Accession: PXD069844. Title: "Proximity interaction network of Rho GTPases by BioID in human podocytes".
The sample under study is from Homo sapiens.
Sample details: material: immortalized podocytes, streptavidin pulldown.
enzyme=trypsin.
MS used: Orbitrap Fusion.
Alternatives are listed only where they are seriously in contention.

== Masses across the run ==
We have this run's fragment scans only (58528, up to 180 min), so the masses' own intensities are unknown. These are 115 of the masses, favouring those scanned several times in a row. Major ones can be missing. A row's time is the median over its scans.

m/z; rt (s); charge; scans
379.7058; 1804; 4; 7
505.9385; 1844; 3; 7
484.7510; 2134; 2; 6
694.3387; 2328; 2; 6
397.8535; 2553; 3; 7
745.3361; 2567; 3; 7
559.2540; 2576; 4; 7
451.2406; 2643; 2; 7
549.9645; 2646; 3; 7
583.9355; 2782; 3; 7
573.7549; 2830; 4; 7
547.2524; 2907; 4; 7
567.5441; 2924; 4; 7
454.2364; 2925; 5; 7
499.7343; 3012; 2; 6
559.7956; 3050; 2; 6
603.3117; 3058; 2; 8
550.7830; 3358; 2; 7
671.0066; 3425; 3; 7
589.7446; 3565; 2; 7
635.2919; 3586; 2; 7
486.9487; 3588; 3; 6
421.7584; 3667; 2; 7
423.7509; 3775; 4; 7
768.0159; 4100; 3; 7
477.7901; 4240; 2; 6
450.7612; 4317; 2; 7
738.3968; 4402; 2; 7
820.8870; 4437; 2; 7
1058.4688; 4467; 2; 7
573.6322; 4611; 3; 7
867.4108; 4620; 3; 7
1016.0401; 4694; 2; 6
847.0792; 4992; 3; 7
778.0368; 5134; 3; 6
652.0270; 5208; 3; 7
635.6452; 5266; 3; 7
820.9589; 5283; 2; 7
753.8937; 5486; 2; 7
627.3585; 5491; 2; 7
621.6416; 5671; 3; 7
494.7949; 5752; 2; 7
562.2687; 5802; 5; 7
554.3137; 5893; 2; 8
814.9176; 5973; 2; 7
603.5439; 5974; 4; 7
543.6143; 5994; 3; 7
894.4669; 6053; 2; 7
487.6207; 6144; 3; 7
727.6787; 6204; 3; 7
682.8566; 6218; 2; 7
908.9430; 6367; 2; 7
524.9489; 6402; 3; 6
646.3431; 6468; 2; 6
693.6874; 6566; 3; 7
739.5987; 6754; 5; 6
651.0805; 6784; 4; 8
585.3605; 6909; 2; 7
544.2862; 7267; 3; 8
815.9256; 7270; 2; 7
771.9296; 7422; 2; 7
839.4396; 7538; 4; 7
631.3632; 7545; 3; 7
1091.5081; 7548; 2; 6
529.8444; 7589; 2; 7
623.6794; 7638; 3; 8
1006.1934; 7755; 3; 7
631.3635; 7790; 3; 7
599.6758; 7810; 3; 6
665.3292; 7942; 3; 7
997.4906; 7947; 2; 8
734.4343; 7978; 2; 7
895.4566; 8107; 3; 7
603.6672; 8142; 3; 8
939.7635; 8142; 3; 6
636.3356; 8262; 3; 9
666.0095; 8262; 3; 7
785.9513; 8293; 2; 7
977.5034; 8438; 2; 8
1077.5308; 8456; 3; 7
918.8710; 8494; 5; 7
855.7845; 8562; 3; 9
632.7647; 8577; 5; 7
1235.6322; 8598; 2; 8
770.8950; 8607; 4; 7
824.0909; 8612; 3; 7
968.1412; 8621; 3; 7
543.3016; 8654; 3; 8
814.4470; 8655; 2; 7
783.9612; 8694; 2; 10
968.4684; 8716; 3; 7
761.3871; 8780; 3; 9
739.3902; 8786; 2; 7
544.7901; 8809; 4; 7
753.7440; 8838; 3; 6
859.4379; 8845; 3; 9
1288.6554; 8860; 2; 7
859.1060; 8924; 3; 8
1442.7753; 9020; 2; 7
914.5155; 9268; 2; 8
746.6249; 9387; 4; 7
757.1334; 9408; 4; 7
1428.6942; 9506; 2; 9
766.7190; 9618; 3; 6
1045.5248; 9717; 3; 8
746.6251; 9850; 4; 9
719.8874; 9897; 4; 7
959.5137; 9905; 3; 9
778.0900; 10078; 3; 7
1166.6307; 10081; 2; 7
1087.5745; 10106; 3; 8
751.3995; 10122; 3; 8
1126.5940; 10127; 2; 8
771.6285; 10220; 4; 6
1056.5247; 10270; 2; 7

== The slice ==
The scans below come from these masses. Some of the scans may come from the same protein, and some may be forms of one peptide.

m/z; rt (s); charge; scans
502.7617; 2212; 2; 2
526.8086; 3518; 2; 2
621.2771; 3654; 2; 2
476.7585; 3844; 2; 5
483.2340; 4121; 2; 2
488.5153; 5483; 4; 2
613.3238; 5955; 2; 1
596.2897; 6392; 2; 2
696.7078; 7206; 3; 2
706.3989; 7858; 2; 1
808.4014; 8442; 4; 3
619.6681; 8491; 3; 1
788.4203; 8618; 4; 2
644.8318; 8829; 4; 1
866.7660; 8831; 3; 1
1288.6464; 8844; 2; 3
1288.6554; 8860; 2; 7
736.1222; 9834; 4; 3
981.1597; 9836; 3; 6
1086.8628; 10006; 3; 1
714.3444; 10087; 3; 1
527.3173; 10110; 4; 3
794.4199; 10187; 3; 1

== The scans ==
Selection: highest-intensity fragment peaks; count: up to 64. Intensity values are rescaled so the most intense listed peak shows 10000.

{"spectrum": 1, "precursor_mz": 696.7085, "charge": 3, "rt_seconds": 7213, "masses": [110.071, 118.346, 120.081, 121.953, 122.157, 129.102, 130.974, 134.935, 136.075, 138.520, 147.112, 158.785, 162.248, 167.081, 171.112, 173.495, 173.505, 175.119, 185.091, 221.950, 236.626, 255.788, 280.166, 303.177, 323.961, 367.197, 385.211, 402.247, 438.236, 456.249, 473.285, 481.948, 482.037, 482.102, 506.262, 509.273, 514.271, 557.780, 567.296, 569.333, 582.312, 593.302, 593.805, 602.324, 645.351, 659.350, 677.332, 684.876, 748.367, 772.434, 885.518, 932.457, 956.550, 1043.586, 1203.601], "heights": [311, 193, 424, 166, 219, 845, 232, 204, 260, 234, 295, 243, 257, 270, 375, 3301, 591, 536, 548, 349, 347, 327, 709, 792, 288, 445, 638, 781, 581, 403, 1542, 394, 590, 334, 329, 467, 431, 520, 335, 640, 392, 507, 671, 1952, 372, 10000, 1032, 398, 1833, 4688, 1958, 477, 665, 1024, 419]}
Call: SKM(+15.99)SQVAPSLSALIGEAVGAR
Probability correct: 99%
Protein: Nucleolar protein 56 (NOP56, O00567)
Labelled peaks: 167.081 is internal PS-H2O | 171.112 is internal VA | 175.119 is y1 | 185.091 is internal PS | 303.177 is y3 | 385.211 is internal PSLS | 402.247 is y4 | 456.249 is internal PSLSA | 473.285 is y5 | 514.271 is b10-H2O++ | 557.780 is b11-H2O++ | 569.333 is internal PSLSAL | 593.302 is b12-H2O++ | 593.805 is b12-H2O++ isotope | 602.324 is y6 | 659.350 is y7 | 677.332 is b6 | 748.367 is b7 | 772.434 is y8 | 885.518 is y9 | 932.457 is b9 | 956.550 is y10 | 1043.586 is y11 | 1203.601 is b12

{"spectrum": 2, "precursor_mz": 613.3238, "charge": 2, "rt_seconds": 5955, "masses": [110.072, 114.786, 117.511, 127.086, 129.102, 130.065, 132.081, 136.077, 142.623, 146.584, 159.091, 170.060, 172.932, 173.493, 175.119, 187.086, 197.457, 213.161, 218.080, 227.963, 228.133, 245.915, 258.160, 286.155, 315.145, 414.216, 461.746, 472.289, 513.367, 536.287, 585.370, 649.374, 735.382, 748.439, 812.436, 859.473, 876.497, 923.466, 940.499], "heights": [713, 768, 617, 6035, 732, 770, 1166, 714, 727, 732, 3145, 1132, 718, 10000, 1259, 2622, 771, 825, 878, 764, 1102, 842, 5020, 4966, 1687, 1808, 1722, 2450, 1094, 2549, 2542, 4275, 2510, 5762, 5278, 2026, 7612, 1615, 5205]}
Call: VWQYITLM(+15.99)R
Probability correct: 99%
Protein: Nucleolar GTP-binding protein 2 (GNL2, Q13823)
Labelled peaks: 136.077 is imm(Y) | 159.091 is imm(W) | 175.119 is y1 | 258.160 is a2 | 286.155 is b2 | 414.216 is b3 | 461.746 is y7-H2O++ | 472.289 is y4-CH4SO | 536.287 is y4 | 585.370 is y5-CH4SO | 649.374 is y5 | 748.439 is y6-CH4SO | 812.436 is y6 | 876.497 is y7-CH4SO | 923.466 is y7-NH3 | 940.499 is y7

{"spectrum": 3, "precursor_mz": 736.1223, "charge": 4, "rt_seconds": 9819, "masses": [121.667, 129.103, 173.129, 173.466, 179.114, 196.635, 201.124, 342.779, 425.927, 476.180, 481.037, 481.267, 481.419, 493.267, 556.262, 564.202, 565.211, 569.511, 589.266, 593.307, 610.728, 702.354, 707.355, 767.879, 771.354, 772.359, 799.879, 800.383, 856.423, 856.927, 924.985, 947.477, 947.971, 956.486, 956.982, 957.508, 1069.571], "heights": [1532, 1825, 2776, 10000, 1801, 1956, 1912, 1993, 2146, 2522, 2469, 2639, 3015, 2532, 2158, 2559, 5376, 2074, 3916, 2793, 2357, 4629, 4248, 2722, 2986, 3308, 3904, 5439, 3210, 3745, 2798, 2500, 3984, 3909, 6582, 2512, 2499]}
Call: VDNM(+15.99)IIQSISLLDQLDKDINTFSM(+15.99)R
Probability correct: 90%
Protein: Nucleolar protein 56 (NOP56, O00567)
Labelled peaks: 476.180 is b4 | 556.262 is y4 | 589.266 is b5 | 593.307 is y5-CH4SO | 702.354 is b6 | 707.355 is y6-CH4SO | 767.879 is y13-CH4SO++ | 771.354 is y6 | 799.879 is y13++ | 800.383 is y13++ isotope | 856.423 is y14++ | 856.927 is y14++ isotope | 947.477 is y16-H2O++ | 947.971 is y16-NH3++ | 956.486 is y16++ | 956.982 is y16++ isotope

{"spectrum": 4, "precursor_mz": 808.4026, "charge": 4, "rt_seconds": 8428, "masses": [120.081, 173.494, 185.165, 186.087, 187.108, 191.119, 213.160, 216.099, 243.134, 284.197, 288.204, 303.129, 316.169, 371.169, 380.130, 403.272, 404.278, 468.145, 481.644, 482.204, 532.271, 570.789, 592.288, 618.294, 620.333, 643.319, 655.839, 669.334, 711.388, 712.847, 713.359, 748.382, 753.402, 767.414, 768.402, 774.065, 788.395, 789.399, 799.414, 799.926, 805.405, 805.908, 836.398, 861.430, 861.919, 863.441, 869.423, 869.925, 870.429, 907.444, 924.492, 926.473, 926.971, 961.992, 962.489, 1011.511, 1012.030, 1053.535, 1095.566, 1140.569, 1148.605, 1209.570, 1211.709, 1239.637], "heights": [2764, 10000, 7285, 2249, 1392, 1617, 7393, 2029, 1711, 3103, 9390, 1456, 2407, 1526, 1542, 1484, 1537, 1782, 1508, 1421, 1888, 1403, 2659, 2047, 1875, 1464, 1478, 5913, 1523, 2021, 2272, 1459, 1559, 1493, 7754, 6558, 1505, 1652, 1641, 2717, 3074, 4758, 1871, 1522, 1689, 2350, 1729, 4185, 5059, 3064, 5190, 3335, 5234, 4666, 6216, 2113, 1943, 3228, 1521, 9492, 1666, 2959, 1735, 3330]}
Call: LVAFC(+58.01)PFASSQVALENANAVSEGVVHEDLR
Probability correct: 99%
Protein: Nucleolar protein 56 (NOP56, O00567)
Labelled peaks: 120.081 is imm(F) | 185.165 is a2 | 186.087 is internal NA | 187.108 is internal VS | 213.160 is b2 | 216.099 is internal SQ | 243.134 is internal LE | 284.197 is b3 | 288.204 is y2 | 303.129 is internal SSQ | 316.169 is internal PFA | 371.169 is internal NANA | 380.130 is internal AFC(+58.01) | 532.271 is y4 | 570.789 is y10++ | 592.288 is b5 | 618.294 is internal PFASSQ | 655.839 is y12++ | 669.334 is y5 | 748.382 is y14++ | 768.402 is y6 | 805.405 is y15++ | 805.908 is y15++ isotope | 836.398 is b7 | 869.925 is y16++ | 870.429 is y16++ isotope | 907.444 is b8 | 924.492 is y8 | 926.473 is y17++ | 926.971 is y17++ isotope | 961.992 is y18++ | 962.489 is y18++ isotope | 1011.511 is y19++ | 1053.535 is y9 | 1140.569 is y10 | 1209.570 is b11 | 1239.637 is y11

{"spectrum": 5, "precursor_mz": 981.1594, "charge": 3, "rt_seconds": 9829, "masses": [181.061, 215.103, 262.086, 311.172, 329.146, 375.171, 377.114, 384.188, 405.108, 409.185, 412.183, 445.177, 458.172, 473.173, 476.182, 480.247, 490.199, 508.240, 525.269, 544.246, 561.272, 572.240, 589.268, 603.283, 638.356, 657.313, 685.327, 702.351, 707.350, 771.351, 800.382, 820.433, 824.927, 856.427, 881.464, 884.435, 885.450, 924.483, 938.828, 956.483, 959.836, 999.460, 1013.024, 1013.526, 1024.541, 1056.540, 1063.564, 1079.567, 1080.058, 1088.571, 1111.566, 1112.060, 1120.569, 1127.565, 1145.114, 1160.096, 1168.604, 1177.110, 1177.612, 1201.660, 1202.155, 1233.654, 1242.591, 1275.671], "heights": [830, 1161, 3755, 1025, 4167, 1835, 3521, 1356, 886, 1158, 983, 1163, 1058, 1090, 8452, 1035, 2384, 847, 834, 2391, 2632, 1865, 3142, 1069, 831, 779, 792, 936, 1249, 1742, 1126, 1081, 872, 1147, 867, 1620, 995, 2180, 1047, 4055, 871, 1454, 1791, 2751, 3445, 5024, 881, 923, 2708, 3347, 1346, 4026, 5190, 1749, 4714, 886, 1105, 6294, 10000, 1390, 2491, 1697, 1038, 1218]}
Same neutral mass as scan 3, in a different charge state and at about the same time. Shared peaks include scan 3's b4, b5, b6, y6, y14++ and y16++.
Call: VDNM(+15.99)IIQSISLLDQLDKDINTFSM(+15.99)R
Probability correct: 99%
Protein: Nucleolar protein 56 (NOP56, O00567)
Labelled peaks: 215.103 is b2 | 262.086 is internal NM(+15.99) | 329.146 is b3 | 375.171 is internal NM(+15.99)I | 377.114 is internal DNM(+15.99) | 409.185 is y3 | 412.183 is b4-CH4SO | 458.172 is b4-H2O | 476.182 is b4 | 490.199 is internal DNM(+15.99)I | 525.269 is b5-CH4SO | 561.272 is a5 | 572.240 is b5-NH3 | 589.268 is b5 | 638.356 is b6-CH4SO | 657.313 is y5 | 685.327 is b6-NH3 | 702.351 is b6 | 707.350 is y6-CH4SO | 771.351 is y6 | 820.433 is y7-CH4SO | 856.427 is y14++ | 884.435 is y7 | 924.483 is y16-CH4SO++ | 956.483 is y16++ | 959.836 is prec-CH4SO+++ | 999.460 is y8 | 1013.024 is y17++ | 1013.526 is y17++ isotope | 1024.541 is y18-CH4SO++ | 1056.540 is y18++ | 1063.564 is y9-CH4SO | 1088.571 is y19-CH4SO++ | 1111.566 is y19-H2O++ | 1112.060 is y19-NH3++ | 1120.569 is y19++ | 1127.565 is y9 | 1145.114 is y20-CH4SO++ | 1168.604 is y20-NH3++ | 1177.110 is y20++ | 1177.612 is y20++ isotope | 1201.660 is y21-CH4SO++ | 1202.155 is y21-CH4SO++ isotope | 1233.654 is y21++ | 1242.591 is y10

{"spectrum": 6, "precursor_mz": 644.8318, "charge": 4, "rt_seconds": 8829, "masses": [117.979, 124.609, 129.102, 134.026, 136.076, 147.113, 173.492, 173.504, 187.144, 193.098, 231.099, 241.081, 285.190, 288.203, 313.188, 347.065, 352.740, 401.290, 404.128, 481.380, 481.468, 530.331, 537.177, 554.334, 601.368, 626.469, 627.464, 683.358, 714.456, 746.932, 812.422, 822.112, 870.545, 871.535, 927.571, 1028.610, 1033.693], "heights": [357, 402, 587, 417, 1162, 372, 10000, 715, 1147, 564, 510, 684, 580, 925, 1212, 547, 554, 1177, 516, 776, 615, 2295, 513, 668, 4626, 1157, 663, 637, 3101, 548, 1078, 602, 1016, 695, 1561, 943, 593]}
Call: IGAAIQEELGYNC(+58.01)QTGGVIAEILR
Probability correct: 90%
Protein: Nucleolar protein 56 (NOP56, O00567)
Labelled peaks: 136.076 is imm(Y) | 288.203 is y2 | 313.188 is b4 | 401.290 is y3 | 404.128 is internal NC(+58.01)Q | 530.331 is y4 | 554.334 is b6 | 601.368 is y5 | 714.456 is y6 | 812.422 is b8 | 870.545 is y8 | 927.571 is y9 | 1028.610 is y10

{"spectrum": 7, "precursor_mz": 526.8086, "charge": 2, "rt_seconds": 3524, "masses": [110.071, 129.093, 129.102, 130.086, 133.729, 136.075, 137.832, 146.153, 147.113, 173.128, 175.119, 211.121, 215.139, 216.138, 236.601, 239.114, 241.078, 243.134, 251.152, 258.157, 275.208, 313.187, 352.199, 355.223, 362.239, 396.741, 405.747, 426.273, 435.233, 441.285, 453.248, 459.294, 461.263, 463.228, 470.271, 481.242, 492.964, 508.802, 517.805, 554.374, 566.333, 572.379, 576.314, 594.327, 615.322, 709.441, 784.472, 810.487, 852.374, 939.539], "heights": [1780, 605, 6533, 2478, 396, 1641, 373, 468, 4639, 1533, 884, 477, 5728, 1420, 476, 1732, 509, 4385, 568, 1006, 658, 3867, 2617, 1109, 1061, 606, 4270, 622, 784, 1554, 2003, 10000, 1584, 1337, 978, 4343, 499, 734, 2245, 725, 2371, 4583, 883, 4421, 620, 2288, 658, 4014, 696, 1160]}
Call: LETHLPSKK
Probability correct: 99%
Protein: Nucleolar protein 56 (NOP56, O00567)
Labelled peaks: 110.071 is imm(H) | 129.102 is y1-H2O | 130.086 is y1-NH3 | 147.113 is y1 | 211.121 is internal TH-CO | 215.139 is a2 | 239.114 is internal TH | 243.134 is b2 | 251.152 is internal HL | 275.208 is y2 | 313.187 is internal PSK | 352.199 is internal THL | 355.223 is y6++ | 362.239 is y3 | 396.741 is y7-H2O++ | 405.747 is y7++ | 426.273 is internal LPSK | 441.285 is y4-H2O | 453.248 is a4 | 459.294 is y4 | 461.263 is y8-H2O++ | 463.228 is b4-H2O | 470.271 is y8++ | 481.242 is b4 | 517.805 is prec-H2O++ | 554.374 is y5-H2O | 566.333 is a5 | 572.379 is y5 | 576.314 is b5-H2O | 594.327 is b5 | 709.441 is y6 | 810.487 is y7 | 939.539 is y8

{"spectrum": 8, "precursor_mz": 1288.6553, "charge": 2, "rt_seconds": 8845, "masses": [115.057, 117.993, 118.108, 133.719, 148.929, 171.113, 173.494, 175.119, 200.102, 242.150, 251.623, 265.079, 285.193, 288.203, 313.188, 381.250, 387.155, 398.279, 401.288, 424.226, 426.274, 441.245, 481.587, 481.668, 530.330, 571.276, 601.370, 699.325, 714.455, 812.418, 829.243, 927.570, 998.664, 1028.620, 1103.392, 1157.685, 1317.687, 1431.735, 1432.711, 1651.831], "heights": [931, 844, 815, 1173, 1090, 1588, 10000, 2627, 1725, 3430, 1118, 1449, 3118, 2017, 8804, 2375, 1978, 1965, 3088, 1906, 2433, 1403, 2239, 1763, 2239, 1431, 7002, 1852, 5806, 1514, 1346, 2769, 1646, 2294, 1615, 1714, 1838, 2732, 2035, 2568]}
Same neutral mass as scan 6, at another charge and at about the same time. Shared peaks include scan 6's b8, y2, y3, y4, y5, y6, y9 and y10.
Call: IGAAIQEELGYNC(+58.01)QTGGVIAEILR
Probability correct: 99%
Protein: Nucleolar protein 56 (NOP56, O00567)
Labelled peaks: 171.113 is b2 | 175.119 is y1 | 200.102 is internal GAA | 242.150 is b3 | 285.193 is a4 | 288.203 is y2 | 313.188 is b4 | 387.155 is internal QEE | 398.279 is a5 | 401.288 is y3 | 426.274 is b5 | 530.330 is y4 | 601.370 is y5 | 714.455 is y6 | 812.418 is b8 | 927.570 is y9 | 1028.620 is y10 | 1317.687 is y12 | 1431.735 is y13 | 1651.831 is y15

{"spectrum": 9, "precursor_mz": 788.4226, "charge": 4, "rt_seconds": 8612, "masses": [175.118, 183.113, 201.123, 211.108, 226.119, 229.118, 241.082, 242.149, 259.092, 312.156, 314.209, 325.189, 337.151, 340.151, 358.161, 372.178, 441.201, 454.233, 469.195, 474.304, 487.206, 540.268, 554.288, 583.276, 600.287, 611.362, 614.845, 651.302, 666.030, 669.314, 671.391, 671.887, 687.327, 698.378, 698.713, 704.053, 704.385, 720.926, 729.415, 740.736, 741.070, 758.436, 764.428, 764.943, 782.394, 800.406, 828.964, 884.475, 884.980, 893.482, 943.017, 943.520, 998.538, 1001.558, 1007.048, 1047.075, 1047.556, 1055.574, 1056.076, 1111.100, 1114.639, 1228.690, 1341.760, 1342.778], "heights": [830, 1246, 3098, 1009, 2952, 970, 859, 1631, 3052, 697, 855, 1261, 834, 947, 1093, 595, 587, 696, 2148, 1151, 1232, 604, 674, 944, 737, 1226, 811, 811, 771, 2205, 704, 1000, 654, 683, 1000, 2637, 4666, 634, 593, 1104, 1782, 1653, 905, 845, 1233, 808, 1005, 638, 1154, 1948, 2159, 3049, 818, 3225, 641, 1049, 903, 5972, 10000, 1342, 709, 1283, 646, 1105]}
Call: EVEEISLLQPQVEESVLNLGK(+58.01)FHSIVR
Probability correct: 75%
Close rivals: something else - 25%
Protein: Nucleolar protein 56 (NOP56, O00567), if the peptide is right
Labelled peaks: 175.118 is y1 | 201.123 is a2 | 211.108 is b2-H2O | 226.119 is internal QP | 229.118 is b2 | 241.082 is internal EE-H2O | 242.149 is internal LQ | 259.092 is internal EE | 314.209 is internal ISL | 325.189 is internal PQV | 340.151 is b3-H2O | 358.161 is b3 | 372.178 is internal EEI | 454.233 is internal PQVE | 469.195 is b4-H2O | 474.304 is y4 | 487.206 is b4 | 583.276 is internal PQVEE | 600.287 is b5 | 611.362 is y5 | 614.845 is y10++ | 669.314 is b6-H2O | 671.391 is y11++ | 671.887 is y11++ isotope | 687.327 is b6 | 704.053 is y18+++ | 704.385 is y18+++ isotope | 720.926 is y12++ | 758.436 is y6 | 764.428 is y13++ | 782.394 is b7-H2O | 800.406 is b7 | 828.964 is y14++ | 884.475 is y15-H2O++ | 884.980 is y15-NH3++ | 893.482 is y15++ | 943.017 is y16++ | 943.520 is y16++ isotope | 998.538 is y17-NH3++ | 1001.558 is y8 | 1007.048 is y17++ | 1047.075 is y18-NH3++ | 1055.574 is y18++ | 1056.076 is y18++ isotope | 1111.100 is y19-NH3++ | 1114.639 is y9 | 1228.690 is y10 | 1341.760 is y11

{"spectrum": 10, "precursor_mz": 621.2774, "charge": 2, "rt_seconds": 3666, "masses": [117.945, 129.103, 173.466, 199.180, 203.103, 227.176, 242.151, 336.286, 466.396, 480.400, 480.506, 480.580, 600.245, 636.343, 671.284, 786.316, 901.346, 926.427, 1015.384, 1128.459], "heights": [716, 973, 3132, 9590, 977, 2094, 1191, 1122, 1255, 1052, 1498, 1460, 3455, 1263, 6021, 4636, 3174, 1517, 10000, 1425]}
Call: IINDN(+0.98)ATYC(+58.01)R
Probability correct: 99%
Protein: Nucleolar protein 56 (NOP56, O00567)
Labelled peaks: 199.180 is a2 | 227.176 is b2 | 600.245 is y4 | 671.284 is y5 | 786.316 is y6 | 901.346 is y7 | 1015.384 is y8 | 1128.459 is y9

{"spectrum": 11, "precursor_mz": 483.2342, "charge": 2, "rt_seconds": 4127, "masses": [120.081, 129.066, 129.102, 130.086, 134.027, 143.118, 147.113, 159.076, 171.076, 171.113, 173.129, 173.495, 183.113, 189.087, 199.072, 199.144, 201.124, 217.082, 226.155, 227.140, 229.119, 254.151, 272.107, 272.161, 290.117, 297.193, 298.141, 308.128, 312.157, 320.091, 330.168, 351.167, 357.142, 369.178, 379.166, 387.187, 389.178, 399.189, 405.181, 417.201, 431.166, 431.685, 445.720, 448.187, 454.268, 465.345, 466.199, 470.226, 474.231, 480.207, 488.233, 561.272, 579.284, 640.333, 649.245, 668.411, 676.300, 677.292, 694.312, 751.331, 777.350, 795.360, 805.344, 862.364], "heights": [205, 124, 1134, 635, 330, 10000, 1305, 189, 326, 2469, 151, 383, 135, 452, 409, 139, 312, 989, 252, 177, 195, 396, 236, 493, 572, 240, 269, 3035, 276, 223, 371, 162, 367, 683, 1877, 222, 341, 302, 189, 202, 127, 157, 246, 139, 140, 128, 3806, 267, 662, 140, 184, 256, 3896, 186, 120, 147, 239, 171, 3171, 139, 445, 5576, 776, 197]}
Call: GLTDLSAC(+58.01)K
Probability correct: 99%
Protein: Nucleolar protein 56 (NOP56, O00567)
Labelled peaks: 129.102 is y1-H2O | 130.086 is y1-NH3 | 143.118 is a2 | 147.113 is y1 | 159.076 is internal SA | 171.113 is b2 | 173.129 is internal LS-CO | 183.113 is internal LS-H2O | 189.087 is internal TD-CO | 199.072 is internal TD-H2O | 201.124 is internal LS | 217.082 is internal TD | 229.119 is internal DL | 254.151 is b3-H2O | 272.161 is b3 | 290.117 is y2-H2O | 308.128 is y2 | 312.157 is internal LTD-H2O | 320.091 is internal SAC(+58.01) | 330.168 is internal LTD | 369.178 is b4-H2O | 379.166 is y3 | 387.187 is b4 | 389.178 is y7-H2O++ | 417.201 is internal TDLS | 445.720 is y8-H2O++ | 448.187 is y4-H2O | 466.199 is y4 | 474.231 is prec-H2O++ | 561.272 is y5-H2O | 579.284 is y5 | 640.333 is b7-H2O | 676.300 is y6-H2O | 677.292 is y6-NH3 | 694.312 is y6 | 777.350 is y7-H2O | 795.360 is y7

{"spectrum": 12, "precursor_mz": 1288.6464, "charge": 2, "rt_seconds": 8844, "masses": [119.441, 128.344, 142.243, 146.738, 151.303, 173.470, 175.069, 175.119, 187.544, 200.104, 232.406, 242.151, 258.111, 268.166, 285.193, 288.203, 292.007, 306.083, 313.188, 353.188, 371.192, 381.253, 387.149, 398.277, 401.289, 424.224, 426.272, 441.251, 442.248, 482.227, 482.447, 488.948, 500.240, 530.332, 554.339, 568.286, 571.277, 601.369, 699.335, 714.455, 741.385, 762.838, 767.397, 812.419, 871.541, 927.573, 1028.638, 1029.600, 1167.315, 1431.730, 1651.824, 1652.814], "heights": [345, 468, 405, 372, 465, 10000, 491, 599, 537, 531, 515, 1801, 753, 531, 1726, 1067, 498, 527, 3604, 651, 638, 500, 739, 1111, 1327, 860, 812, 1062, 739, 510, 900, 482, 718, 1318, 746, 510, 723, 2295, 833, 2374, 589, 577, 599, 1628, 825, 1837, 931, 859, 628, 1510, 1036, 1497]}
Same precursor as scan 8 and at about the same time. Recurring here: that scan's y2, y3, y4, y5, y6, y9, y13 and y15.
Call: IGAAIQEELGYNC(+58.01)QTGGVIAEILR
Probability correct: 90%
Protein: Nucleolar protein 56 (NOP56, O00567)
Labelled peaks: 175.119 is y1 | 200.104 is internal GAA | 242.151 is b3 | 285.193 is a4 | 288.203 is y2 | 313.188 is b4 | 371.192 is internal IQE | 398.277 is a5 | 401.289 is y3 | 426.272 is b5 | 500.240 is internal IQEE | 530.332 is y4 | 554.339 is b6 | 601.369 is y5 | 714.455 is y6 | 812.419 is b8 | 927.573 is y9 | 1431.730 is y13 | 1651.824 is y15 | 1652.814 is y15 isotope

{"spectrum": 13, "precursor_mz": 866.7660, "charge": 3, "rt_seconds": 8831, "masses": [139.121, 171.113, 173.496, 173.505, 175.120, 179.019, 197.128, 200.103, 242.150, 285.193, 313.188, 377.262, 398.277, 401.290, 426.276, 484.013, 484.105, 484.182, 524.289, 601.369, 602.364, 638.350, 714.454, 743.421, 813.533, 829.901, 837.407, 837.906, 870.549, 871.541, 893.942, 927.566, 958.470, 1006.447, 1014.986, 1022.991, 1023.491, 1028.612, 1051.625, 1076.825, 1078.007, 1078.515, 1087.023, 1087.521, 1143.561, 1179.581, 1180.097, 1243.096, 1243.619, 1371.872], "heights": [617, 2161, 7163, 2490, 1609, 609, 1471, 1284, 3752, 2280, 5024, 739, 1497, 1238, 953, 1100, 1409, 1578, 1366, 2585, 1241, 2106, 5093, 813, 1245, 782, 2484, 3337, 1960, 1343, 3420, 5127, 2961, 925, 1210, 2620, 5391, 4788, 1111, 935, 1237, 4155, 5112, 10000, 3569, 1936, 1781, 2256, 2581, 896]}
Call: no confident match

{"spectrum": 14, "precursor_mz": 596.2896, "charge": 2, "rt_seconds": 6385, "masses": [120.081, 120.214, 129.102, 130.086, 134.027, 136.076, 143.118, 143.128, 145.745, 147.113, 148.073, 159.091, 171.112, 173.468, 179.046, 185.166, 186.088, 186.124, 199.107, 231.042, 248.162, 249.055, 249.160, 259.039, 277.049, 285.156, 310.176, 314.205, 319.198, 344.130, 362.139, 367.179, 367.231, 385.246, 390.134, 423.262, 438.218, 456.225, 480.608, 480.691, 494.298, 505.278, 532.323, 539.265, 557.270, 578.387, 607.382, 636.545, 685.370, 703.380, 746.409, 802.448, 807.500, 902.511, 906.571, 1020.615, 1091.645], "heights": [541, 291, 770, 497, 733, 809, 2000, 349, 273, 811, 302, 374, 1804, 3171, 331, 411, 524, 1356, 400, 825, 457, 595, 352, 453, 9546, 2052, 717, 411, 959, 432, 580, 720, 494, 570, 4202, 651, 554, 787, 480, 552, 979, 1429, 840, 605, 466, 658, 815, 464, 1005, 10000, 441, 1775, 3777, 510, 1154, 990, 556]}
Call: C(+58.01)DLVPTWATK
Probability correct: 99%
Protein: Nucleolar GTP-binding protein 2 (GNL2, Q13823)
Labelled peaks: 129.102 is y1-H2O | 130.086 is y1-NH3 | 134.027 is a1 | 147.113 is y1 | 159.091 is imm(W) | 199.107 is internal PT | 248.162 is y2 | 249.055 is a2 | 259.039 is b2-H2O | 277.049 is b2 | 319.198 is y3 | 362.139 is a3 | 390.134 is b3 | 456.225 is internal PTWA | 505.278 is y4 | 557.270 is internal PTWAT | 685.370 is y6-H2O | 703.380 is y6 | 802.448 is y7
Probably mixed in: VANVSLLALYK, 2+, precursor 595.86. Ions: 171.112 is b2 | 285.156 is b3 | 310.176 is y2 | 423.262 is y3 | 494.298 is y4 | 607.382 is y5 | 807.500 is y7 | 906.571 is y8 | 1020.615 is y9 | 1091.645 is y10

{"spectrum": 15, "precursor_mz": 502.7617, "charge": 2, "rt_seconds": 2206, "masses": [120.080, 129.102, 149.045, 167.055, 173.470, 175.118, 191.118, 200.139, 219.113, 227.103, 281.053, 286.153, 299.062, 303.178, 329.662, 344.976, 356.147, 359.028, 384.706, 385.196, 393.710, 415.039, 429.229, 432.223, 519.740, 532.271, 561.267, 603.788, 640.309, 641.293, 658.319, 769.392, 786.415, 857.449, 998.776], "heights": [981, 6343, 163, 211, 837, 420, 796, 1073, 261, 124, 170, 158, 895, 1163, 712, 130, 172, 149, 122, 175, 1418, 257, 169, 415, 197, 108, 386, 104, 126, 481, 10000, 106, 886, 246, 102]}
Call: FAKPEEQR
Probability correct: 99%
Protein: Nucleolar GTP-binding protein 2 (GNL2, Q13823)
Labelled peaks: 120.080 is imm(F) | 175.118 is y1 | 191.118 is a2 | 200.139 is internal AK | 219.113 is b2 | 227.103 is internal PE | 286.153 is y2-NH3 | 303.178 is y2 | 329.662 is y5++ | 356.147 is internal PEE | 384.706 is y6-H2O++ | 385.196 is y6-NH3++ | 393.710 is y6++ | 429.229 is y7++ | 432.223 is y3 | 561.267 is y4 | 640.309 is y5-H2O | 641.293 is y5-NH3 | 658.319 is y5 | 769.392 is y6-NH3 | 786.415 is y6 | 857.449 is y7

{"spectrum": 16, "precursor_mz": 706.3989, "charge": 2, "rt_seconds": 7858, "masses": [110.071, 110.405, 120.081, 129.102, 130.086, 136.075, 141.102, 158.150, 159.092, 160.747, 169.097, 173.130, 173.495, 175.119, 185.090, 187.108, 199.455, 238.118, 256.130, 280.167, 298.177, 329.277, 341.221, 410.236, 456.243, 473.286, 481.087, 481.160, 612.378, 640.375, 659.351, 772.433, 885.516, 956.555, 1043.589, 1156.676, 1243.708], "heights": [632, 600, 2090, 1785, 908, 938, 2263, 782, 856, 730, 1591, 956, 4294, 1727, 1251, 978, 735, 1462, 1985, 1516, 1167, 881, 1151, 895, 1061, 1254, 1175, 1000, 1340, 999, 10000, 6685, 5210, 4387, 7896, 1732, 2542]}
Relative to scan 1, this peptide measures about 676.32 Da lighter. Recurring here: that scan's y1, y5, y7, y8, y9, y10 and y11. Shifted by that mass: scan 1's b9 to 256.130 (b3 here).
Call: APSLSALIGEAVGAR
Probability correct: 99%
Protein: Nucleolar protein 56 (NOP56, O00567)
Labelled peaks: 141.102 is a2 | 169.097 is b2 | 175.119 is y1 | 238.118 is b3-H2O | 256.130 is b3 | 280.167 is internal PSL-H2O | 298.177 is internal PSL | 456.243 is b5 | 473.286 is y5 | 612.378 is a7 | 640.375 is b7 | 659.351 is y7 | 772.433 is y8 | 885.516 is y9 | 956.555 is y10 | 1043.589 is y11 | 1156.676 is y12 | 1243.708 is y13

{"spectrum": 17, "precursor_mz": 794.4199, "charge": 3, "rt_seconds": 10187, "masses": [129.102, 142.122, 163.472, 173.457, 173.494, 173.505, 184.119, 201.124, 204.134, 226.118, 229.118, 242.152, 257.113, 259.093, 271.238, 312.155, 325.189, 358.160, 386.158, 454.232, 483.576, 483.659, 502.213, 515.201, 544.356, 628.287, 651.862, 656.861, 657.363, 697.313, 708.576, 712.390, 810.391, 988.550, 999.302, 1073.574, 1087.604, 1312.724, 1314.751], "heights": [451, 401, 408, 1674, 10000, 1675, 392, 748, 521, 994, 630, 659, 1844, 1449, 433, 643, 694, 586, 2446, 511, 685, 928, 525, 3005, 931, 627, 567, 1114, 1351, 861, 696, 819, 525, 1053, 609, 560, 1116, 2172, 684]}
Call: (+27.99)-EVEEISLLQPQVEESVLNLGK
Probability correct: 40%
Close rivals: something else - 60%
Protein: Nucleolar protein 56 (NOP56, O00567), if the peptide is right
Labelled peaks: 129.102 is y1-H2O | 204.134 is y2 | 229.118 is a2 | 257.113 is b2 | 325.189 is internal PQV | 358.160 is a3 | 386.158 is b3 | 454.232 is internal PQVE | 515.201 is b4 | 544.356 is y5 | 628.287 is b5 | 656.861 is y12++ | 657.363 is y12++ isotope | 697.313 is b6-H2O | 810.391 is b7-H2O | 988.550 is y9 | 1087.604 is y10 | 1312.724 is y12

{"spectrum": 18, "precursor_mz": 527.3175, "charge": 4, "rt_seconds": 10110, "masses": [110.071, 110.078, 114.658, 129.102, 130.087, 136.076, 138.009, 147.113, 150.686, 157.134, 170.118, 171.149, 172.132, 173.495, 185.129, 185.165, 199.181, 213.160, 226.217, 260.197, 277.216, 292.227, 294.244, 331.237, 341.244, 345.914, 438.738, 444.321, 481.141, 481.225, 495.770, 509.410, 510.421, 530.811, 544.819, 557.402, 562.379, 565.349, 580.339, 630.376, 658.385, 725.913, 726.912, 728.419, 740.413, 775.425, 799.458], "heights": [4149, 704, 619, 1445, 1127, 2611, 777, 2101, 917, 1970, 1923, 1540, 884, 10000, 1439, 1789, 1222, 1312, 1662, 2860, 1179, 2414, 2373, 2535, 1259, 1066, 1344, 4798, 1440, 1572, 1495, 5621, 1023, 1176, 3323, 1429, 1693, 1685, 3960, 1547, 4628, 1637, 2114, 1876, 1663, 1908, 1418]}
Call: VLLHVLFEHAVGYALLALK
Probability correct: 99%
Protein: Nucleolar protein 56 (NOP56, O00567)
Labelled peaks: 110.071 is imm(H) | 129.102 is y1-H2O | 130.087 is y1-NH3 | 136.076 is imm(Y) | 147.113 is y1 | 157.134 is internal AL-CO | 185.129 is internal AL | 185.165 is a2 | 213.160 is b2 | 260.197 is y2 | 331.237 is y3 | 444.321 is y4 | 544.819 is b9++ | 557.402 is y5 | 562.379 is b5 | 580.339 is b10++ | 658.385 is b12++ | 775.425 is b14++

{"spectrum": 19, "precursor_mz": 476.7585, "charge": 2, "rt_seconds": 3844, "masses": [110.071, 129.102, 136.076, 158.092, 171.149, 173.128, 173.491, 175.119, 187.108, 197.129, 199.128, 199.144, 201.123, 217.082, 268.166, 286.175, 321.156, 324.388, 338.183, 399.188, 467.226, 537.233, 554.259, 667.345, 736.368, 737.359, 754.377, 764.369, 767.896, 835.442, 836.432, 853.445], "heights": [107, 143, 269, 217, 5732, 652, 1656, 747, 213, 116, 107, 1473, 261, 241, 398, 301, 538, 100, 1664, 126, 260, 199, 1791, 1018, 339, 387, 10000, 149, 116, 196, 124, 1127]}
Call: VVSLSEYR
Probability correct: 99%
Protein: Nucleolar protein 56 (NOP56, O00567)
Labelled peaks: 136.076 is imm(Y) | 158.092 is y1-NH3 | 171.149 is a2 | 173.128 is internal SL-CO | 175.119 is y1 | 187.108 is internal VS | 199.144 is b2 | 201.123 is internal SL | 217.082 is internal SE | 268.166 is b3-H2O | 286.175 is b3 | 321.156 is y2-NH3 | 338.183 is y2 | 467.226 is y3 | 537.233 is y4-NH3 | 554.259 is y4 | 667.345 is y5 | 736.368 is y6-H2O | 754.377 is y6 | 835.442 is y7-H2O | 853.445 is y7

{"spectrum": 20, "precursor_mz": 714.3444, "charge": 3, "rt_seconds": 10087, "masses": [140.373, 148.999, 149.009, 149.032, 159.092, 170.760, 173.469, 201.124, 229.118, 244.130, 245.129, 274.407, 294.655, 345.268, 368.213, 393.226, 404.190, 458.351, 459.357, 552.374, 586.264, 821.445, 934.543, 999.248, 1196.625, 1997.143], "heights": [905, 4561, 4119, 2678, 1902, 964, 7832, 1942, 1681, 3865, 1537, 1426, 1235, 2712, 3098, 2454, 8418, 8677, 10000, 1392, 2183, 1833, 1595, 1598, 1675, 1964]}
Call: IDSWENAEDFLEK(+58.01)LAFR
Probability correct: 40%
Close rivals: something else - 60%
Protein: Nucleolar GTP-binding protein 2 (GNL2, Q13823), if the peptide is right
Labelled peaks: 159.092 is imm(W) | 201.124 is a2 | 229.118 is b2 | 393.226 is y3 | 821.445 is y6 | 934.543 is y7 | 1196.625 is y9

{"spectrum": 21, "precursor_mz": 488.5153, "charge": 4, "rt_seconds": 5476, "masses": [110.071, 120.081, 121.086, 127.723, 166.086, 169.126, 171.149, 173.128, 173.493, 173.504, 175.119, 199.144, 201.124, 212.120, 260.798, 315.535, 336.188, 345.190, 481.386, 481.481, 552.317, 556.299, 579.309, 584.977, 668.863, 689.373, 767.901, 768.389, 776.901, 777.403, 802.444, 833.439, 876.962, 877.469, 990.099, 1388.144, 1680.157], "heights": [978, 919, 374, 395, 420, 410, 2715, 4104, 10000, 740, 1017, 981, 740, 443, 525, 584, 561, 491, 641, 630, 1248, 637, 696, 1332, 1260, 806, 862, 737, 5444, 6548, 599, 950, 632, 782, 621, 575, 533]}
Call: VVSLSEYRQSLHTYLR
Probability correct: 99%
Protein: Nucleolar protein 56 (NOP56, O00567)
Labelled peaks: 110.071 is imm(H) | 171.149 is a2 | 175.119 is y1 | 199.144 is b2 | 336.188 is y5-H2O++ | 345.190 is y5++ | 552.317 is y4 | 584.977 is y14+++ | 668.863 is y10++ | 689.373 is y5 | 767.901 is y12-H2O++ | 768.389 is y12-NH3++ | 776.901 is y12++ | 777.403 is y12++ isotope | 802.444 is y6 | 833.439 is y13++ | 876.962 is y14++ | 877.469 is y14++ isotope

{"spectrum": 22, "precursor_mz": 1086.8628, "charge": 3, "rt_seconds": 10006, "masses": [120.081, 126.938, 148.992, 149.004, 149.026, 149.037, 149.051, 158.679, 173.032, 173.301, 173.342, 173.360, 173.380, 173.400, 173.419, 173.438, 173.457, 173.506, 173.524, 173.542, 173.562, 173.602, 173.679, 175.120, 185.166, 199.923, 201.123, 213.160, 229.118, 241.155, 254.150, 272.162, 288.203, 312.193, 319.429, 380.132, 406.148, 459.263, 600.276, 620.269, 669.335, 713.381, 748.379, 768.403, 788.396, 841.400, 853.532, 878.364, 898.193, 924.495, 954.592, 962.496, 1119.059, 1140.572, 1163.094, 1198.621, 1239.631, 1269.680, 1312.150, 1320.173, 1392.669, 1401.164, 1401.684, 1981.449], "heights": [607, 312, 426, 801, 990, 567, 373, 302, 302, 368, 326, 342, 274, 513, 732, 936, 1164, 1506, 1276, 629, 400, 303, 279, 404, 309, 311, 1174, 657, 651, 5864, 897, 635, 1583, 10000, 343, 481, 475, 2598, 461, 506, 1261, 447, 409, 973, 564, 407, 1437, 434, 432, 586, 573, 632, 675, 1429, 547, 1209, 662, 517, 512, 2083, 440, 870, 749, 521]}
Call: (+27.99)-LVAFC(+58.01)PFASSQVALENANAVSEGVVHEDLR
Probability correct: 40%
Close rivals: something else - 60%
Protein: Nucleolar protein 56 (NOP56, O00567), if the peptide is right
Labelled peaks: 120.081 is imm(F) | 175.120 is y1 | 201.123 is internal DL-CO | 213.160 is a2 | 229.118 is internal DL | 241.155 is b2 | 288.203 is y2 | 312.193 is b3 | 380.132 is internal AFC(+58.01) | 406.148 is internal FC(+58.01)P | 459.263 is b4 | 620.269 is b5 | 669.335 is y5 | 748.379 is y14++ | 768.403 is y6 | 924.495 is y8 | 1119.059 is y21++ | 1140.572 is y10 | 1239.631 is y11 | 1320.173 is y25++

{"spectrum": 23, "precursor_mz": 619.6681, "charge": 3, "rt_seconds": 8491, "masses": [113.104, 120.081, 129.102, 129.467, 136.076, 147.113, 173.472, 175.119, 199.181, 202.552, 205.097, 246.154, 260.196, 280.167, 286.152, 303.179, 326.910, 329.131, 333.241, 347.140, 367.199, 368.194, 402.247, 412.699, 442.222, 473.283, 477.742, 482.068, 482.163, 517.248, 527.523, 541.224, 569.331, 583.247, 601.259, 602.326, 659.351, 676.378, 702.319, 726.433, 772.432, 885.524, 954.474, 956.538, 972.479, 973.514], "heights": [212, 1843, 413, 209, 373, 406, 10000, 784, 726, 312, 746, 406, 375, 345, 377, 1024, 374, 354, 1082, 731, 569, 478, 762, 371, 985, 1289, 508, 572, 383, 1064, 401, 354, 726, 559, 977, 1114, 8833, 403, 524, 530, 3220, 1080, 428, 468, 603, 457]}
Compared with scan 16, this peptide measures about 445.20 Da heavier. Recurring here: scan 16's y1, y5, y7, y8, y9 and y10.
Call: MSQVAPSLSALIGEAVGAR
Probability correct: 99%
Protein: Nucleolar protein 56 (NOP56, O00567)
Labelled peaks: 175.119 is y1 | 246.154 is y2 | 286.152 is y3-NH3 | 303.179 is y3 | 329.131 is b3-H2O | 347.140 is b3 | 402.247 is y4 | 473.283 is y5 | 517.248 is b5 | 569.331 is internal PSLSAL | 602.326 is y6 | 659.351 is y7 | 772.432 is y8 | 885.524 is y9 | 954.474 is b10-H2O | 956.538 is y10 | 972.479 is b10

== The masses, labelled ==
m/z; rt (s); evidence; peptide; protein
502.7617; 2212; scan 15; FAKPEEQR; GNL2
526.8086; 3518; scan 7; LETHLPSKK; NOP56
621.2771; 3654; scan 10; IINDN(+0.98)ATYC(+58.01)R; NOP56
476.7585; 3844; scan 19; VVSLSEYR; NOP56
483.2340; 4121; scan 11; GLTDLSAC(+58.01)K; NOP56
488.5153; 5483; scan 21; VVSLSEYRQSLHTYLR; NOP56
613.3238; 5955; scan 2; VWQYITLM(+15.99)R; GNL2
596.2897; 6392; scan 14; C(+58.01)DLVPTWATK; GNL2
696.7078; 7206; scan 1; SKM(+15.99)SQVAPSLSALIGEAVGAR; NOP56
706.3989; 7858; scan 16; APSLSALIGEAVGAR; NOP56
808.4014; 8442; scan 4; LVAFC(+58.01)PFASSQVALENANAVSEGVVHEDLR; NOP56
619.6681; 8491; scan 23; MSQVAPSLSALIGEAVGAR; NOP56
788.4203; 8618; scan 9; EVEEISLLQPQVEESVLNLGK(+58.01)FHSIVR (uncertain); NOP56, if the peptide is right
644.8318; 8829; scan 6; IGAAIQEELGYNC(+58.01)QTGGVIAEILR; NOP56
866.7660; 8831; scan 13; no label; -
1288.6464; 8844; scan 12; IGAAIQEELGYNC(+58.01)QTGGVIAEILR; NOP56
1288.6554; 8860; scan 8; IGAAIQEELGYNC(+58.01)QTGGVIAEILR; NOP56
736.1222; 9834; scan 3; VDNM(+15.99)IIQSISLLDQLDKDINTFSM(+15.99)R; NOP56
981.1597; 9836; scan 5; VDNM(+15.99)IIQSISLLDQLDKDINTFSM(+15.99)R; NOP56
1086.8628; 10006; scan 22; (+27.99)-LVAFC(+58.01)PFASSQVALENANAVSEGVVHEDLR (only a guess); NOP56, if the peptide is right
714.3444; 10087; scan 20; IDSWENAEDFLEK(+58.01)LAFR (only a guess); GNL2, if the peptide is right
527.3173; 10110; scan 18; VLLHVLFEHAVGYALLALK; NOP56
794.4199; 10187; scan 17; (+27.99)-EVEEISLLQPQVEESVLNLGK (only a guess); NOP56, if the peptide is right

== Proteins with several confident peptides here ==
- Scans 1, 3, 4, 5, 6, 7, 8, 10, 11, 12, 16, 18, 19, 21 and 23: 12 peptides of Nucleolar protein 56 (NOP56, O00567). These scans cover residues 2-20, 48-77, 80-88, 100-123, 135-143, 164-188, 203-212 and 271-307 of its 594 residues. Scans 9, 17 and 22 may belong here too.
- Scans 2, 14 and 15: 3 peptides of Nucleolar GTP-binding protein 2 (GNL2, Q13823). These scans cover residues 257-266, 347-355 and 633-640 of its 731 residues. Scan 20 may belong here too.